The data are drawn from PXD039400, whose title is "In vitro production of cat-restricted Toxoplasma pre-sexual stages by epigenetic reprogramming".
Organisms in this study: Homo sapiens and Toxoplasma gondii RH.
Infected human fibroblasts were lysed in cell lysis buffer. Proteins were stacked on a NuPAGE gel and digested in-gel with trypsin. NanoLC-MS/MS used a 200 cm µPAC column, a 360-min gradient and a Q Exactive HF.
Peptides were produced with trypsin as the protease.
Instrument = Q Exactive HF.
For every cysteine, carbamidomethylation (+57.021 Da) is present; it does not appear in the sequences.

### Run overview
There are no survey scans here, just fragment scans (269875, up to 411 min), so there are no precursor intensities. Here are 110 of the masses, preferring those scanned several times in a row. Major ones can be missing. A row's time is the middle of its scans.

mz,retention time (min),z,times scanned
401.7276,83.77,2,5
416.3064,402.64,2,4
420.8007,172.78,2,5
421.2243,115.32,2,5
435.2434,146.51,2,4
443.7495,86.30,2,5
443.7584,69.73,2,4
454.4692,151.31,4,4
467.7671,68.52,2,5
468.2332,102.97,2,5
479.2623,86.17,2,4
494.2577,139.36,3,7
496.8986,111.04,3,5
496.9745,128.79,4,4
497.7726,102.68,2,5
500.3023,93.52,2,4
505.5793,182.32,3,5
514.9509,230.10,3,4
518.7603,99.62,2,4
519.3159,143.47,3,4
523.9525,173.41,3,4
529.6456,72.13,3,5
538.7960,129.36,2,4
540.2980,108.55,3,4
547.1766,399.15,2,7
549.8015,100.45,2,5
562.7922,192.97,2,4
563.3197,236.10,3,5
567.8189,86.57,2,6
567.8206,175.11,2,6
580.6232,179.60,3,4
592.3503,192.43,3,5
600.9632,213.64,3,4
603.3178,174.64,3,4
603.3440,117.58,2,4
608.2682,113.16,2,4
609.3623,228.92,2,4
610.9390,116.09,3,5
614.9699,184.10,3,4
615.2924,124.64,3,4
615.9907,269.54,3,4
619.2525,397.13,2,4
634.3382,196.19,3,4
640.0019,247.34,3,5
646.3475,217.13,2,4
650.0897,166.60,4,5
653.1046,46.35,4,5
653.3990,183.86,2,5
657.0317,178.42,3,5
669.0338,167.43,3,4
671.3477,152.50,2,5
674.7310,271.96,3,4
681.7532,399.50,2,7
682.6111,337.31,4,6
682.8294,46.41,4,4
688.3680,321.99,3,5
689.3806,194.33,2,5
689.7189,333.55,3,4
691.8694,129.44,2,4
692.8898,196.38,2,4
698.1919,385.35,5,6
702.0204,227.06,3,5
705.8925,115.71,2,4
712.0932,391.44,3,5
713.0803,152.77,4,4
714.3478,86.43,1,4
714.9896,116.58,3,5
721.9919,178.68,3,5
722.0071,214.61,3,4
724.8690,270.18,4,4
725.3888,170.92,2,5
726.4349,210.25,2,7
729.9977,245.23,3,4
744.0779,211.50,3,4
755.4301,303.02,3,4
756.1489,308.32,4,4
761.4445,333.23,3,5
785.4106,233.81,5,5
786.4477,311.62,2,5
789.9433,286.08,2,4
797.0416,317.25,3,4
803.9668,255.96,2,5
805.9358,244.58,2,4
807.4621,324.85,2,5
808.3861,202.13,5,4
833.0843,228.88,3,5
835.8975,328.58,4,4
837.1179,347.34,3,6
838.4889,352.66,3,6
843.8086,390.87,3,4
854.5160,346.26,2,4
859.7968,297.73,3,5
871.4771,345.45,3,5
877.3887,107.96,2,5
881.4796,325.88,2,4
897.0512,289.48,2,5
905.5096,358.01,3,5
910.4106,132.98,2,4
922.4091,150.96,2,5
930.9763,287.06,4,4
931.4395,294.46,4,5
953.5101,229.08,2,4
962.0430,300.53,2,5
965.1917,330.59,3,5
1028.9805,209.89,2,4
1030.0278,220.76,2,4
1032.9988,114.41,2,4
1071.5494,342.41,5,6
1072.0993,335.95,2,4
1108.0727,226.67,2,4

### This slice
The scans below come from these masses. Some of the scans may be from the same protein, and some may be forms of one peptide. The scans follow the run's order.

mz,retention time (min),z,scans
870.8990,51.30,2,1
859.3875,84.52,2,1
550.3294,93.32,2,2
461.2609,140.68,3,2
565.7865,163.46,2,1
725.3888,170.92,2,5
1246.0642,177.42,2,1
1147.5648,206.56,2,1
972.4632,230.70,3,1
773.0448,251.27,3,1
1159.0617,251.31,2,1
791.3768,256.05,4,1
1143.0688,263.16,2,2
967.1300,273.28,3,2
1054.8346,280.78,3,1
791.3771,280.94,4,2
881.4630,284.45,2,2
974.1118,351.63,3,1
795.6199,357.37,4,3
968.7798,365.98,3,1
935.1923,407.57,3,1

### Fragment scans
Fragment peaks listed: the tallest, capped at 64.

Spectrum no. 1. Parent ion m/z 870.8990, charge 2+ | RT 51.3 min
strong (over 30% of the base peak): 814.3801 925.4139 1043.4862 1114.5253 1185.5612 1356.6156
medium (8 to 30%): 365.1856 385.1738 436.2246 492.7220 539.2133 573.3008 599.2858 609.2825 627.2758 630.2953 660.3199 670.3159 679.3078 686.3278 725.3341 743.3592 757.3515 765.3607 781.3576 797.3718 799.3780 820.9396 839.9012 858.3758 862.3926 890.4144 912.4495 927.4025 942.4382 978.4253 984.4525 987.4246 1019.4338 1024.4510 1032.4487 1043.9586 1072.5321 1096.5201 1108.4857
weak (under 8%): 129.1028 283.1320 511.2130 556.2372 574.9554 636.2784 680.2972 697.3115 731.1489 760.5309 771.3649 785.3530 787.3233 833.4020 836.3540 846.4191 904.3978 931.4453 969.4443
Peptide matches:
#1 PSAEGNAATQGASYASMK - firm, 99%
Identified fragments:
365.1856 → y3
436.2246 → y4
599.2858 → y5
686.3278 → y6
757.3515 → y7
814.3801 → y8
942.4382 → y9
1043.4862 → y10
1114.5253 → y11
1185.5612 → y12
1356.6156 → y14
385.1738 → b4
556.2372 → b6
627.2758 → b7
984.4525 → b11
129.1028 → y1-H2O
925.4139 → y9-NH3
1096.5201 → y11-H2O
539.2133 → b6-NH3
680.2972 → b8-H2O
781.3576 → b9-H2O
862.3926 → precursor-NH3²⁺

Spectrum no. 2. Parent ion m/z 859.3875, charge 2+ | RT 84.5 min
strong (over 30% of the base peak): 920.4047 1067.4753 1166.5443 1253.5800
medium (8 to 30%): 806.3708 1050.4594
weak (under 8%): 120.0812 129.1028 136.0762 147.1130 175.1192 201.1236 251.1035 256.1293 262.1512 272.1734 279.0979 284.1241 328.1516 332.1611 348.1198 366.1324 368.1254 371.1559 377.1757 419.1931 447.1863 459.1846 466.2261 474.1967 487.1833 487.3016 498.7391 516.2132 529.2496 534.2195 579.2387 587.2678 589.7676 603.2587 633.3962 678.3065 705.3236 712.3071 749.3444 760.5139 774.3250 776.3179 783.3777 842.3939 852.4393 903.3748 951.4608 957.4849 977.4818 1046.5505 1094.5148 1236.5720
Peptide matches:
#1 YDSVSVFNGAVSDDSR - firm, 99%
Identified fragments:
175.1192 → y1
262.1512 → y2
377.1757 → y3
579.2387 → y5
678.3065 → y6
749.3444 → y7
806.3708 → y8
920.4047 → y9
1067.4753 → y10
1166.5443 → y11
1253.5800 → y12
279.0979 → b2
366.1324 → b3
474.1967 → y4-H2O
903.3748 → y9-NH3
1050.4594 → y10-NH3
348.1198 → b3-H2O
447.1863 → b4-H2O
534.2195 → b5-H2O
251.1035 → a2
120.0812 → Imm-F
136.0762 → Imm-Y

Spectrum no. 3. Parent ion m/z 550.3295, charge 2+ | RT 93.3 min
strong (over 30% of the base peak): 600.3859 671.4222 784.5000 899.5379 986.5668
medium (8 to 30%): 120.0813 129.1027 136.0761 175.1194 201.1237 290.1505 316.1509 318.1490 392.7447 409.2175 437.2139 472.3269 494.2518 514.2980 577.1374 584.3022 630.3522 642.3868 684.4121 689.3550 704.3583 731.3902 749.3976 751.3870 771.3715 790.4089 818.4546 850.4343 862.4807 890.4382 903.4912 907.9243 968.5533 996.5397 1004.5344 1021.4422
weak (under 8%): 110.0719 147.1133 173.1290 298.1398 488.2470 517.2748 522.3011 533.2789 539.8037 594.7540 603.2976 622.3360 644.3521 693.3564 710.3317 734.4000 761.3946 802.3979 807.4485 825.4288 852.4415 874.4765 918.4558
Peptide matches:
#1 LSDLAQVVVR - firm, 99%
Identified fragments:
175.1194 → y1
472.3269 → y4
600.3859 → y5
671.4222 → y6
784.5000 → y7
899.5379 → y8
986.5668 → y9
201.1237 → b2
316.1509 → b3
968.5533 → y9-H2O
298.1398 → b3-H2O
173.1290 → a2

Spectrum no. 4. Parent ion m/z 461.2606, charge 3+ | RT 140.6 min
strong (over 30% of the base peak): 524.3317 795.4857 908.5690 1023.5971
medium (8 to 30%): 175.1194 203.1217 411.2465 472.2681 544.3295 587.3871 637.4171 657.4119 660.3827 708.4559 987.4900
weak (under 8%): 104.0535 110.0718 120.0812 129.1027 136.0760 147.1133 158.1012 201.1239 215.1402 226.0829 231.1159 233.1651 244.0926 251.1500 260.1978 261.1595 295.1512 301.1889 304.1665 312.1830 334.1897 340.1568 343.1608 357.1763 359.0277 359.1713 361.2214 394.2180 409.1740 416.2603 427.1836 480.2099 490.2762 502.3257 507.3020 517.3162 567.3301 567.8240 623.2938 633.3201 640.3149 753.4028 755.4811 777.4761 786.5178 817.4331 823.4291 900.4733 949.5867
Peptide matches:
#1 MVQDISALLVHR - firm, 99%
Identified fragments:
175.1194 → y1
312.1830 → y2
411.2465 → y3
524.3317 → y4
637.4171 → y5
708.4559 → y6
795.4857 → y7
908.5690 → y8
1023.5971 → y9
231.1159 → b2
359.1713 → b3
295.1512 → y2-NH3
394.2180 → y3-NH3
507.3020 → y4-NH3
777.4761 → y7-H2O
567.3301 → y10-H2O²⁺
567.8240 → y10-NH3²⁺
203.1217 → a2
201.1239 → int(IS)
244.0926 → int(QD)
343.1608 → int(VQD)
357.1763 → int(QDI)
104.0535 → Imm-M
110.0718 → Imm-H

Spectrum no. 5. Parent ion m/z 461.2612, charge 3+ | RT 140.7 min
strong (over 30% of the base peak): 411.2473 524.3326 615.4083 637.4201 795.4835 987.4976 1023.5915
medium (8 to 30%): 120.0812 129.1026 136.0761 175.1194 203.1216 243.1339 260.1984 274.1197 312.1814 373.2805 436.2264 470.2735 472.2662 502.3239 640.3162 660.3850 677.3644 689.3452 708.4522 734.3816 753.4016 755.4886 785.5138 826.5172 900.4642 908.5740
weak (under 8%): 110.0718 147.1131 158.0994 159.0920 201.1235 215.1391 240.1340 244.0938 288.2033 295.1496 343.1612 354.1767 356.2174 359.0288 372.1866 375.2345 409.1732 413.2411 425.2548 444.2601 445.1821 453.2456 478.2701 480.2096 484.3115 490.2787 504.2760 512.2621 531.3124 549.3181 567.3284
The same precursor as scan 4 and at about the same time. The peaks in common include scan 4's y2, y3, y4, y5, y6, y7, y8 and y9.
Peptide matches:
#1 MVQDISALLVHR - firm, 99%
Identified fragments:
175.1194 → y1
312.1814 → y2
411.2473 → y3
524.3326 → y4
637.4201 → y5
708.4522 → y6
795.4835 → y7
908.5740 → y8
1023.5915 → y9
295.1496 → y2-NH3
567.3284 → y10-H2O²⁺
203.1216 → a2
201.1235 → int(IS)
244.0938 → int(QD)
343.1612 → int(VQD)
110.0718 → Imm-H

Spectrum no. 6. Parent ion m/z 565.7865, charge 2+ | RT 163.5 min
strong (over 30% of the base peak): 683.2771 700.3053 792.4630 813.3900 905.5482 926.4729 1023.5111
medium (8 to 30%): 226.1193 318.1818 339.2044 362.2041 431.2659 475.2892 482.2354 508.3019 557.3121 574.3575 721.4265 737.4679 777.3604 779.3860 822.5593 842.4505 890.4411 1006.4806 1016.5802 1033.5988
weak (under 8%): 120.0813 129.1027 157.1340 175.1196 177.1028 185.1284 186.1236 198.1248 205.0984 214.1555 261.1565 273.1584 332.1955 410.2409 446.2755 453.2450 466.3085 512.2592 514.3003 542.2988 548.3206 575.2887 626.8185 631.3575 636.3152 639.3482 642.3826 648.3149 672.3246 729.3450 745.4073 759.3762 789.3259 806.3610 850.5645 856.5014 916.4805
Peptide matches:
#1 GFLLW[Dioxidation]YSGR - good, 90%
Identified fragments:
175.1196 → y1
482.2354 → y4
700.3053 → y5
813.3900 → y6
926.4729 → y7
205.0984 → b2
318.1818 → b3
431.2659 → b4
683.2771 → y5-NH3
177.1028 → a2
120.0813 → Imm-F

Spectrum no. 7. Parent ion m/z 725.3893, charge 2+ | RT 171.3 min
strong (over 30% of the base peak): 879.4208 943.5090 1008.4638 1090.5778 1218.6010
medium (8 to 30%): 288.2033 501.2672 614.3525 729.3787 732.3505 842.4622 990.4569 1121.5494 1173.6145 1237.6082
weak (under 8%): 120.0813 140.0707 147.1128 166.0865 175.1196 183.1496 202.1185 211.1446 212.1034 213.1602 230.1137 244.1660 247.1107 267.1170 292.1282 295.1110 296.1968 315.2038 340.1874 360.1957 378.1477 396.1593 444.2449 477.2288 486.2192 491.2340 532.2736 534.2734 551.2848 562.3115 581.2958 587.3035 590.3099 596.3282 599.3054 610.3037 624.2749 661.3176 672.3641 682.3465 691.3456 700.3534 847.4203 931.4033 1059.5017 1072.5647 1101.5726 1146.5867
Peptide matches:
#1 IVM[Oxidation]FTIDIGEAPK - firm, 99%
Identified fragments:
147.1128 → y1
244.1660 → y2
315.2038 → y3
444.2449 → y4
501.2672 → y5
614.3525 → y6
729.3787 → y7
842.4622 → y8
943.5090 → y9
1090.5778 → y10
1237.6082 → y11
213.1602 → b2
360.1957 → b3
1072.5647 → y10-H2O
1173.6145 → y11-CH4SO
610.3037 → y11-H2O²⁺
296.1968 → b3-CH4SO
378.1477 → int(M[Oxidation]FT-H2O)
396.1593 → int(M[Oxidation]FT)
120.0813 → Imm-F
Further peaks fit a co-eluting peptide: QTPLEFAEEDLR, charge 2, m/z 724.36; its peaks: y1 175.1196, b2 230.1137, y2 288.2033, y4 532.2736, y5 661.3176, y6 732.3505, y7 879.4208, y8 1008.4638, y9 1121.5494, y10 1218.6010

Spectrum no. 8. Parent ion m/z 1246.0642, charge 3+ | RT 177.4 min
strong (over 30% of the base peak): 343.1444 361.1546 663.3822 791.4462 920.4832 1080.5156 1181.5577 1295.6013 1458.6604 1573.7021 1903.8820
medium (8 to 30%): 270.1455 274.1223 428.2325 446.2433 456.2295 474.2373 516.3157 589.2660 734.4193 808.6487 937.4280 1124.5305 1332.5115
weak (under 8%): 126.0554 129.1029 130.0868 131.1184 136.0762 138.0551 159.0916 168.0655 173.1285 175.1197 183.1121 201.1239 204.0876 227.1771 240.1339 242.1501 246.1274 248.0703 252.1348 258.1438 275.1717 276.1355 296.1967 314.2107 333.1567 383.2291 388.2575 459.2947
Peptide matches: not identified
Some peaks fit a peptide that may have been co-isolated: LCSLLDSEDYNTCEGAFGALQK, charge 2, m/z 1246.06; its peaks: b2 274.1223, y2 275.1717, b3 361.1546, y3 388.2575, y4 459.2947, b4 474.2373, y5 516.3157, y6 663.3822, y7 734.4193, y8 791.4462, y9 920.4832, y10 1080.5156, y11 1181.5577, y12 1295.6013, y13 1458.6604, y14 1573.7021

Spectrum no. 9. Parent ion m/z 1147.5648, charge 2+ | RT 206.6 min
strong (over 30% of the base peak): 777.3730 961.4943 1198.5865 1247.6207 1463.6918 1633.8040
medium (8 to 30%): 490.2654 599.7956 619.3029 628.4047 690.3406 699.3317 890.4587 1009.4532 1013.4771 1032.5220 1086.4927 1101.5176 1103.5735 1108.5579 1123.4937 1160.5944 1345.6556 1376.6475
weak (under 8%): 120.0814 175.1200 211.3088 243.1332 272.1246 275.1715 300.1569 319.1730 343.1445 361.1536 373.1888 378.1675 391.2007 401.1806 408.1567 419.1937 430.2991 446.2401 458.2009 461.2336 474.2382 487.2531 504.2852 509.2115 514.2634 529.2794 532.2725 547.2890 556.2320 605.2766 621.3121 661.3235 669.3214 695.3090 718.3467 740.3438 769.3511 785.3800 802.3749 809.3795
Peptide matches:
#1 EAAFLEGLSESGAAALSAEGSAGAK - firm, 99%
Identified fragments:
275.1715 → y3
490.2654 → y6
619.3029 → y7
690.3406 → y8
777.3730 → y9
890.4587 → y10
961.4943 → y11
1032.5220 → y12
1103.5735 → y13
1160.5944 → y14
1247.6207 → y15
1376.6475 → y16
1463.6918 → y17
1633.8040 → y19
272.1246 → b3
419.1937 → b4
532.2725 → b5
661.3235 → b6
718.3467 → b7
401.1806 → b4-H2O
514.2634 → b5-H2O
391.2007 → a4
504.2852 → a5
243.1332 → int(LE)
300.1569 → int(LEG)
120.0814 → Imm-F

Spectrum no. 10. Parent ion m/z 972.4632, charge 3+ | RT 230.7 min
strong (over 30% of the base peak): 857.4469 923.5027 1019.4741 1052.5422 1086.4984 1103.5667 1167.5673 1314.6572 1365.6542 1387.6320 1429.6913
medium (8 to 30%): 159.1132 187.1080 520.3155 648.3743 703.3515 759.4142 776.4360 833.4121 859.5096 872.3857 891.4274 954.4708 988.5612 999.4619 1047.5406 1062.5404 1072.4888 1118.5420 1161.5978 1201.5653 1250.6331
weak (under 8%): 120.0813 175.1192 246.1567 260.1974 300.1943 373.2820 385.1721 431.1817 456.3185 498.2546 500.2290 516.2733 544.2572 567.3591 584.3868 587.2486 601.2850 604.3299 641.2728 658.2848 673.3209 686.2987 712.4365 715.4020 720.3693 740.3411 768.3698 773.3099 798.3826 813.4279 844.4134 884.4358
Peptide matches:
#1 SVLSEVDKNNDGEVDFDEFQQM[Oxidation]LLK - firm, 99%
Identified fragments:
260.1974 → y2
373.2820 → y3
520.3155 → y4
648.3743 → y5
776.4360 → y6
923.5027 → y7
1052.5422 → y8
1167.5673 → y9
1314.6572 → y10
1429.6913 → y11
187.1080 → b2
300.1943 → b3
516.2733 → b5
1201.5653 → b11
601.2850 → b11²⁺
1387.6320 → b13
456.3185 → y4-CH4SO
712.4365 → y6-CH4SO
759.4142 → y6-NH3
859.5096 → y7-CH4SO
498.2546 → b5-H2O
159.1132 → a2
120.0813 → Imm-F

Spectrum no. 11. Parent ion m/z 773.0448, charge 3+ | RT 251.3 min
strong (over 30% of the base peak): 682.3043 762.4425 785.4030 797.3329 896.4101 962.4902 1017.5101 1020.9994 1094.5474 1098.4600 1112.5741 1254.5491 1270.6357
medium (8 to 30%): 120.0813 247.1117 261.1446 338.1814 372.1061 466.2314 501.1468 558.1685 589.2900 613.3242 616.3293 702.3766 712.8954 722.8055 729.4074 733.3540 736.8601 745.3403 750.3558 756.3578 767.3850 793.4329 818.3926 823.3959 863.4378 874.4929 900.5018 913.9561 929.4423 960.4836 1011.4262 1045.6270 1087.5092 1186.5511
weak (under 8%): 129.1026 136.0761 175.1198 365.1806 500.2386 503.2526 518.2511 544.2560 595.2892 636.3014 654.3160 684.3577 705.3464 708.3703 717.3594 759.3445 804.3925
Peptide matches:
#1 ISSTELATIFGVSDVDSETW[Dioxidation]K - good, 90%
Identified fragments:
365.1806 → y2
466.2314 → y3
682.3043 → y5
797.3329 → y6
896.4101 → y7
1011.4262 → y8
1098.4600 → y9
1254.5491 → y11
518.2511 → b5
702.3766 → b7
129.1026 → y1-H2O
500.2386 → b5-H2O
613.3242 → b6-H2O
684.3577 → b7-H2O
785.4030 → b8-H2O
120.0813 → Imm-F

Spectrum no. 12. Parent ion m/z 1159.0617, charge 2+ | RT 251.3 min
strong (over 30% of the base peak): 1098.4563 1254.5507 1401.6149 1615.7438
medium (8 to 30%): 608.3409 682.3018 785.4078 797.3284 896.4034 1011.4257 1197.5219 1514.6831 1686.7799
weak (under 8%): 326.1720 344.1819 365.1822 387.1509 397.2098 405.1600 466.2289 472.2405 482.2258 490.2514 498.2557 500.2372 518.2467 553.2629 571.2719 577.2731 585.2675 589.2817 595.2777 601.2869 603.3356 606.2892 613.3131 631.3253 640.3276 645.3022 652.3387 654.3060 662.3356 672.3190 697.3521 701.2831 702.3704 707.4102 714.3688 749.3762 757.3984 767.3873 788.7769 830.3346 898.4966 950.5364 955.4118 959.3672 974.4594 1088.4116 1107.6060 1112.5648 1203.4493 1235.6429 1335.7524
Same neutral mass as scan 11, in a different charge state and at about the same time. Recurring here: that scan's y2, y3, y5, y6, y7, y8, y9 and y11.
Peptide matches:
#1 ISSTELATIFGVSDVDSETW[Dioxidation]K - good, 90%
Identified fragments:
365.1822 → y2
466.2289 → y3
595.2777 → y4
682.3018 → y5
797.3284 → y6
896.4034 → y7
1011.4257 → y8
1098.4563 → y9
1197.5219 → y10
1254.5507 → y11
1401.6149 → y12
1514.6831 → y13
1615.7438 → y14
1686.7799 → y15
518.2467 → b5
631.3253 → b6
702.3704 → b7
500.2372 → b5-H2O
613.3131 → b6-H2O
785.4078 → b8-H2O
898.4966 → b9-H2O
490.2514 → a5
603.3356 → a6
326.1720 → int(TEL-H2O)
344.1819 → int(TEL)
405.1600 → int(SSTE)

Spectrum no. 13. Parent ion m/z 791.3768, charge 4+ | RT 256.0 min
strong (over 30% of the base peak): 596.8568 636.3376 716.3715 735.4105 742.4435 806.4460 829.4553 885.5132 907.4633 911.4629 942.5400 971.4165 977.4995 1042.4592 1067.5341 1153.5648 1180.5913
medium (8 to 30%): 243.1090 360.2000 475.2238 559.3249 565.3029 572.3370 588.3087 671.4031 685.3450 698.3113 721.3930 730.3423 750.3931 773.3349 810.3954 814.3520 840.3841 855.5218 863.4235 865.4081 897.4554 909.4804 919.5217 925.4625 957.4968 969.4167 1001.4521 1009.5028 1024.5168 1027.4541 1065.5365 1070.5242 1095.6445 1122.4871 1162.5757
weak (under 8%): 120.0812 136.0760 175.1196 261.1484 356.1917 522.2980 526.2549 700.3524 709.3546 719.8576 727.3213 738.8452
Peptide matches:
#1 GQDM[Oxidation]ETEAHQNKLEEMINELAVAM[Oxidation]TAVK - tentative, 50%
#2 GQDMETEAHQNKLEEM[Oxidation]INELAVAM[Oxidation]TAVK - speculative, 10%
These differ only in where the modification sits.
Identified fragments (top candidate):
565.3029 → y5
636.3376 → y6
735.4105 → y7
806.4460 → y8
919.5217 → y9
814.3520 → b14²⁺
1122.4871 → b19²⁺
742.4435 → y8-CH4SO
1065.5365 → y19-H2O²⁺

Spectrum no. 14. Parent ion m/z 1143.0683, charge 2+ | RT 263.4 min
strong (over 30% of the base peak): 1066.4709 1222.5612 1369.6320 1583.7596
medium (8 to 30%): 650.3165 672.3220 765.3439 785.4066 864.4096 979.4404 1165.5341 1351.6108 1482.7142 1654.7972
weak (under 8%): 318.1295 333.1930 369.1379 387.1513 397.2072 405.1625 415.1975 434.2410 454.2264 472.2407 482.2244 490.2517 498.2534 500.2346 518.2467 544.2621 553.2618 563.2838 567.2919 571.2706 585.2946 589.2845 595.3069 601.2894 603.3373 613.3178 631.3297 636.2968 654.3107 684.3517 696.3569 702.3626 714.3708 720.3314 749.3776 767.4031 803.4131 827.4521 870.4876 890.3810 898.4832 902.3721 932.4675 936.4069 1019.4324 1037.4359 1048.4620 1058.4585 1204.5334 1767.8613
Relative to scan 12, the neutral mass is about 31.99 Da lighter. Recurring here: scan 12's b5, b6 and b7. Shifted by that mass: scan 12's y2 to 333.1930, y3 to 434.2410, y4 to 563.2838, y5 to 650.3165, y6 to 765.3439.
Peptide matches:
#1 ISSTELATIFGVSDVDSETWK - firm, 99%
Identified fragments:
333.1930 → y2
434.2410 → y3
563.2838 → y4
650.3165 → y5
765.3439 → y6
864.4096 → y7
979.4404 → y8
1066.4709 → y9
1165.5341 → y10
1222.5612 → y11
1369.6320 → y12
1482.7142 → y13
1583.7596 → y14
1654.7972 → y15
518.2467 → b5
631.3297 → b6
702.3626 → b7
803.4131 → b8
1048.4620 → y9-H2O
1351.6108 → y12-H2O
500.2346 → b5-H2O
613.3178 → b6-H2O
684.3517 → b7-H2O
785.4066 → b8-H2O
898.4832 → b9-H2O
490.2517 → a5
603.3373 → a6
318.1295 → int(STE)
405.1625 → int(SSTE)

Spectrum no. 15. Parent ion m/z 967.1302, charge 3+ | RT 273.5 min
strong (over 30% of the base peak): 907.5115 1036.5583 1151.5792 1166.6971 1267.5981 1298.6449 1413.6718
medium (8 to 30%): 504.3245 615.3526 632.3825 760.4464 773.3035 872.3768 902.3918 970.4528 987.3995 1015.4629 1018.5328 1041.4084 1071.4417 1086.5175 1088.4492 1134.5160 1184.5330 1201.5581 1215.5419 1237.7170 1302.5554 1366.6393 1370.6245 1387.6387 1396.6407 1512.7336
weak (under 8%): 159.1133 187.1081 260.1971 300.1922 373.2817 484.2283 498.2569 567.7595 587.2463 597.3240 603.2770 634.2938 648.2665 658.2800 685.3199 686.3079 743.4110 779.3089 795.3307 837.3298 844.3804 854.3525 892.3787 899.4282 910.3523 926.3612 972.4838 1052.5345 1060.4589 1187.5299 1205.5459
Compared with scan 10, the neutral mass is about 16.00 Da lighter. Shared peaks include scan 10's b2, b3, b11, b13, y2 and y3. Shifted by that mass: scan 10's y4 to 504.3245, y5 to 632.3825, y6 to 760.4464, y7 to 907.5115, y8 to 1036.5583.
Peptide matches:
#1 SVLSEVDKNNDGEVDFDEFQQMLLK - firm, 99%
Identified fragments:
260.1971 → y2
373.2817 → y3
504.3245 → y4
632.3825 → y5
760.4464 → y6
907.5115 → y7
1036.5583 → y8
1151.5792 → y9
1298.6449 → y10
1413.6718 → y11
1512.7336 → y12
187.1081 → b2
300.1922 → b3
1201.5581 → b11
1387.6387 → b13
1134.5160 → b20²⁺
615.3526 → y5-NH3
743.4110 → y6-NH3
1018.5328 → y8-H2O
1396.6407 → y11-NH3
498.2569 → b5-H2O
597.3240 → b6-H2O
1184.5330 → b11-NH3
1370.6245 → b13-NH3
685.3199 → b13-H2O²⁺
159.1133 → a2

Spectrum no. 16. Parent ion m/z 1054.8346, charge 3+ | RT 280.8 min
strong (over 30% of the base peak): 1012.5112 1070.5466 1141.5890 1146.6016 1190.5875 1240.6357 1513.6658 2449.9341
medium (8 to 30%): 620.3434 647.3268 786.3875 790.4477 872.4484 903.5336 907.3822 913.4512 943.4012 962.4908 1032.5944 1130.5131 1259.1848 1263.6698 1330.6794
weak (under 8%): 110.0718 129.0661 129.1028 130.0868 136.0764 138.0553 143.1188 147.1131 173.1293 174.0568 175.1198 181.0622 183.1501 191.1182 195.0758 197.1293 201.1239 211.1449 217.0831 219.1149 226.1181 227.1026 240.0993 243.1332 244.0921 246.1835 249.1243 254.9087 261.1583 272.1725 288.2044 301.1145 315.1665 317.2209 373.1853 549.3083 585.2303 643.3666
Peptide matches:
#1 GQDM[Oxidation]ETEAHQNKLEEM[Oxidation]INELAVAMTAVK - good, 90%
Identified fragments:
147.1131 → y1
246.1835 → y2
317.2209 → y3
549.3083 → y5
620.3434 → y6
790.4477 → y8
903.5336 → y9
1032.5944 → y10
1146.6016 → y11
301.1145 → b3
129.1028 → y1-H2O
130.0868 → y1-NH3
201.1239 → y4-NH3²⁺
943.4012 → b16-H2O²⁺
110.0718 → Imm-H

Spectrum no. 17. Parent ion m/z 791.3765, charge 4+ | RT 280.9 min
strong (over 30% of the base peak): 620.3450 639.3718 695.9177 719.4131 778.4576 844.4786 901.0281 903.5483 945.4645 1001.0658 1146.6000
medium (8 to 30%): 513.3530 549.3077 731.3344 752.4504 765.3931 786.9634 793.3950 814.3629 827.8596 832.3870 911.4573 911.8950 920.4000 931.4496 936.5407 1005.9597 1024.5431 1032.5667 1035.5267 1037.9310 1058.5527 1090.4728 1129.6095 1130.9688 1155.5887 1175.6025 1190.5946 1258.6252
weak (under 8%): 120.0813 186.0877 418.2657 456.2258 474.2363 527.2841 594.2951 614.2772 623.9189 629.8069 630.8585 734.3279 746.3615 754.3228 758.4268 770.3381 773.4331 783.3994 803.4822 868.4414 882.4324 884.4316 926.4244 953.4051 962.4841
The same neutral mass as scan 16, at another charge and at about the same time. The peaks in common include that scan's y5, y6, y9 and y11.
Peptide matches:
#1 GQDM[Oxidation]ETEAHQNKLEEM[Oxidation]INELAVAMTAVK - good, 90%
Identified fragments:
418.2657 → y4
549.3077 → y5
620.3450 → y6
719.4131 → y7
903.5483 → y9
1032.5667 → y10
1146.6000 → y11
186.0877 → b2
814.3629 → b14²⁺
773.4331 → y8-NH3
1129.6095 → y11-NH3

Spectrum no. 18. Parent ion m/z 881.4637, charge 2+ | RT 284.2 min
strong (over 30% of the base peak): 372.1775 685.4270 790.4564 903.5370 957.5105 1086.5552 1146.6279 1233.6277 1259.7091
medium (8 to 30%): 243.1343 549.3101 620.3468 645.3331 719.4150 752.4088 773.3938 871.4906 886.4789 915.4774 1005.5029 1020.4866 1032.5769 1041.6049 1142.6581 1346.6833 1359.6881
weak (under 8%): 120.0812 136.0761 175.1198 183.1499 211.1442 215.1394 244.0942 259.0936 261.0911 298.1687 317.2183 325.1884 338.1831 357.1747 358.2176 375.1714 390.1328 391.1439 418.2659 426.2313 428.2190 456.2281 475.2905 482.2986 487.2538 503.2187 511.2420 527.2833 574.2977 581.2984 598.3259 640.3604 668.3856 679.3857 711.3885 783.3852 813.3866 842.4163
Against scan 17, the neutral mass is about 1400.56 Da lighter. Shared peaks include that scan's y4, y5, y6, y7, y9 and y10.
Peptide matches:
#1 LEEMINELAVAMTAVK - firm, 99%
Identified fragments:
317.2183 → y3
418.2659 → y4
549.3101 → y5
620.3468 → y6
719.4150 → y7
790.4564 → y8
903.5370 → y9
1032.5769 → y10
1146.6279 → y11
1259.7091 → y12
243.1343 → b2
372.1775 → b3
503.2187 → b4
215.1394 → a2
244.0942 → int(NE)
259.0936 → int(EE)
261.0911 → int(EM)
375.1714 → int(AMTA)
390.1328 → int(EEM)
428.2190 → int(NELA)

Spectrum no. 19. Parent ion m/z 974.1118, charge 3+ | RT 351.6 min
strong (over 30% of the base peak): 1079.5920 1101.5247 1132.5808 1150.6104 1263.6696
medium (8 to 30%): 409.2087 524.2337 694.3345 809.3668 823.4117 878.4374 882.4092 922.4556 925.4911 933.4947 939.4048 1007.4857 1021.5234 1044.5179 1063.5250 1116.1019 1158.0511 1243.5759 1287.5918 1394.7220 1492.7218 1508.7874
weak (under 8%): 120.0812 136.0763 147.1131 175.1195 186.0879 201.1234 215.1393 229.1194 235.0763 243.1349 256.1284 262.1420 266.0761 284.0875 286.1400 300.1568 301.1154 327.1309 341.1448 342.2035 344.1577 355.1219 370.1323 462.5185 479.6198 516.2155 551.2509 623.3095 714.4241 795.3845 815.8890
Peptide matches:
#1 GQDASM[Oxidation]LDASAVEHEVDQVLDAVDFDK - firm, 99%
Identified fragments:
147.1131 → y1
262.1420 → y2
409.2087 → y3
524.2337 → y4
623.3095 → y5
694.3345 → y6
809.3668 → y7
922.4556 → y8
1021.5234 → y9
1492.7218 → y13
1101.5247 → y20²⁺
1158.0511 → y21²⁺
186.0879 → b2
301.1154 → b3
284.0875 → b3-NH3
355.1219 → b4-NH3
286.1400 → int(DAV)
300.1568 → int(LDA)
120.0812 → Imm-F

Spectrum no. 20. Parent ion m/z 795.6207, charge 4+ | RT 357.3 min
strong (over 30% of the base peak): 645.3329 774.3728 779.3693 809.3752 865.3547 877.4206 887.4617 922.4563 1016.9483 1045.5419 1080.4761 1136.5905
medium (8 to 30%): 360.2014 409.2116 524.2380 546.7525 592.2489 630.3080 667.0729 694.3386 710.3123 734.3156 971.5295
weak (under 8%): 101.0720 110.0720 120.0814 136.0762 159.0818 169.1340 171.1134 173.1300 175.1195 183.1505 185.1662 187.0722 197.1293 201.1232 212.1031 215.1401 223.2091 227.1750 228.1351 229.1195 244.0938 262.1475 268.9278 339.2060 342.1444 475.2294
Compared with scan 19, this peptide measures about 259.14 Da heavier. The peaks in common include scan 19's y3, y4, y6, y7 and y8.
Peptide matches:
#1 M[Oxidation]KGQDASMLDASAVEHEVDQVLDAVDFDK - good, 85%
Identified fragments:
409.2116 → y3
524.2380 → y4
694.3386 → y6
809.3752 → y7
922.4563 → y8
734.3156 → b7
865.3547 → b8
101.0720 → Imm-Q
110.0720 → Imm-H
120.0814 → Imm-F

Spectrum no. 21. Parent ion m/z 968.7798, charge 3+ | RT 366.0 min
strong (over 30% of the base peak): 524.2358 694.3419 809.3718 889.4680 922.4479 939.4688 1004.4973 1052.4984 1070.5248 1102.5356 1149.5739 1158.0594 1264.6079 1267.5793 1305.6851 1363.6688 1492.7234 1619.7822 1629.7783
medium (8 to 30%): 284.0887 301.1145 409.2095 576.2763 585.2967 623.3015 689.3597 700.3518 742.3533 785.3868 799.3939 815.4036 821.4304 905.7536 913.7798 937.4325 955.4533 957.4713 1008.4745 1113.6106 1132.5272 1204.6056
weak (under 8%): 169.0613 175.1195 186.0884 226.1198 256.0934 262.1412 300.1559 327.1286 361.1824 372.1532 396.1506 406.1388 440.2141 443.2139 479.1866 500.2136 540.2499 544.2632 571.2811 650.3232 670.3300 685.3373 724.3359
Relative to scan 19, the neutral mass is about 16.00 Da lighter. Recurring here: that scan's y3, y4, y5, y6, y7, y8, y13 and y21²⁺.
Peptide matches:
#1 GQDASMLDASAVEHEVDQVLDAVDFDK - firm, 99%
Identified fragments:
262.1412 → y2
409.2095 → y3
524.2358 → y4
623.3015 → y5
694.3419 → y6
809.3718 → y7
922.4479 → y8
1149.5739 → y10
1264.6079 → y11
1363.6688 → y12
1492.7234 → y13
1629.7783 → y14
815.4036 → y14²⁺
1008.4745 → y18²⁺
1158.0594 → y21²⁺
186.0884 → b2
301.1145 → b3
372.1532 → b4
1004.4973 → y9-NH3
169.0613 → b2-NH3
284.0887 → b3-NH3
1132.5272 → b22-H2O²⁺
300.1559 → int(LDA)
396.1506 → int(EHE)

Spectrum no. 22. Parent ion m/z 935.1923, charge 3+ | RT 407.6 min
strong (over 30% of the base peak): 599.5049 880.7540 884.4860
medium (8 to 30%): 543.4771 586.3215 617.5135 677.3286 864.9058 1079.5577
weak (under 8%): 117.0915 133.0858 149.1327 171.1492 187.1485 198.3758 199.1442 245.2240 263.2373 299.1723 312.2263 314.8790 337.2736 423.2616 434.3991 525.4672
Peptide matches:
#1 VVLWSFFEALVLVAMTLGQIYYLK - good, 90%
Identified fragments:
423.2616 → y3
586.3215 → y4
884.4860 → y7
199.1442 → b2
312.2263 → b3
1079.5577 → b9
171.1492 → a2
299.1723 → int(LGQ)

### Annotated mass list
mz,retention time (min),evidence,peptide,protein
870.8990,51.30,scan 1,PSAEGNAATQGASYASMK,SAP domain-containing protein (V4ZGF9)
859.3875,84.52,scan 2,YDSVSVFNGAVSDDSR,PCOLCE
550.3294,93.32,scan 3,LSDLAQVVVR,Ribosome recycling factor protein (A0A125YUL3)
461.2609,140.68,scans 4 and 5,MVQDISALLVHR,Ribosome recycling factor protein (A0A125YUL3)
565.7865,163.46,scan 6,GFLLW[Dioxidation]YSGR,PCOLCE
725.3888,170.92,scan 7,IVM[Oxidation]FTIDIGEAPK,TMED2
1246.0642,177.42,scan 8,no label,-
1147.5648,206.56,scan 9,EAAFLEGLSESGAAALSAEGSAGAK,SAP domain-containing protein (V4ZGF9)
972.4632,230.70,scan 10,SVLSEVDKNNDGEVDFDEFQQM[Oxidation]LLK,non-specific serine/threonine protein kinase (A0A125YH31)
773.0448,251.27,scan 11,ISSTELATIFGVSDVDSETW[Dioxidation]K,non-specific serine/threonine protein kinase (A0A125YH31)
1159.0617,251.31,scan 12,ISSTELATIFGVSDVDSETW[Dioxidation]K,non-specific serine/threonine protein kinase (A0A125YH31)
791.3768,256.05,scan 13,GQDM[Oxidation]ETEAHQNKLEEMINELAVAM[Oxidation]TAVK (uncertain),"TMED2, if the peptide is right"
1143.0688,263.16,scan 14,ISSTELATIFGVSDVDSETWK,non-specific serine/threonine protein kinase (A0A125YH31)
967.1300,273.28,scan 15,SVLSEVDKNNDGEVDFDEFQQMLLK,non-specific serine/threonine protein kinase (A0A125YH31)
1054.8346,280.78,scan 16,GQDM[Oxidation]ETEAHQNKLEEM[Oxidation]INELAVAMTAVK,TMED2
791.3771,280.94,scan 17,GQDM[Oxidation]ETEAHQNKLEEM[Oxidation]INELAVAMTAVK,TMED2
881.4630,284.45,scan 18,LEEMINELAVAMTAVK,TMED2
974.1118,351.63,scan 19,GQDASM[Oxidation]LDASAVEHEVDQVLDAVDFDK,non-specific serine/threonine protein kinase (A0A125YH31)
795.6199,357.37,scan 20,M[Oxidation]KGQDASMLDASAVEHEVDQVLDAVDFDK,non-specific serine/threonine protein kinase (A0A125YH31)
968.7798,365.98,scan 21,GQDASMLDASAVEHEVDQVLDAVDFDK,non-specific serine/threonine protein kinase (A0A125YH31)
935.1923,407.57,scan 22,VVLWSFFEALVLVAMTLGQIYYLK,TMED2

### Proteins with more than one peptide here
- Scans 1 and 9: 2 peptides of SAP domain-containing protein (TGVEG_202870, V4ZGF9, Toxoplasma gondii). These scans cover residues 229-246 and 321-345 of its 506 residues.
- Scans 2 and 6: 2 peptides of Procollagen C-endopeptidase enhancer 1 (PCOLCE, Q15113, Homo sapiens). These scans cover residues 141-149 and 215-230 of its 449 residues.
- Scans 3, 4 and 5: 2 peptides of Ribosome recycling factor protein (TGVEG_216530, A0A125YUL3, Toxoplasma gondii). These scans cover residues 315-326 and 346-355 of its 482 residues.
- Scans 7, 16, 17, 18 and 22: 4 peptides of Transmembrane emp24 domain-containing protein 2 (TMED2, Q15363, Homo sapiens). These scans cover residues 105-145 and 169-192 of its 201 residues. Scan 13 may belong here too.
- Scans 10, 11, 12, 14, 15, 19, 20 and 21: 4 peptides of non-specific serine/threonine protein kinase (TGVEG_301440, A0A125YH31, Toxoplasma gondii). These scans cover residues 465-493 and 533-578 of its 582 residues.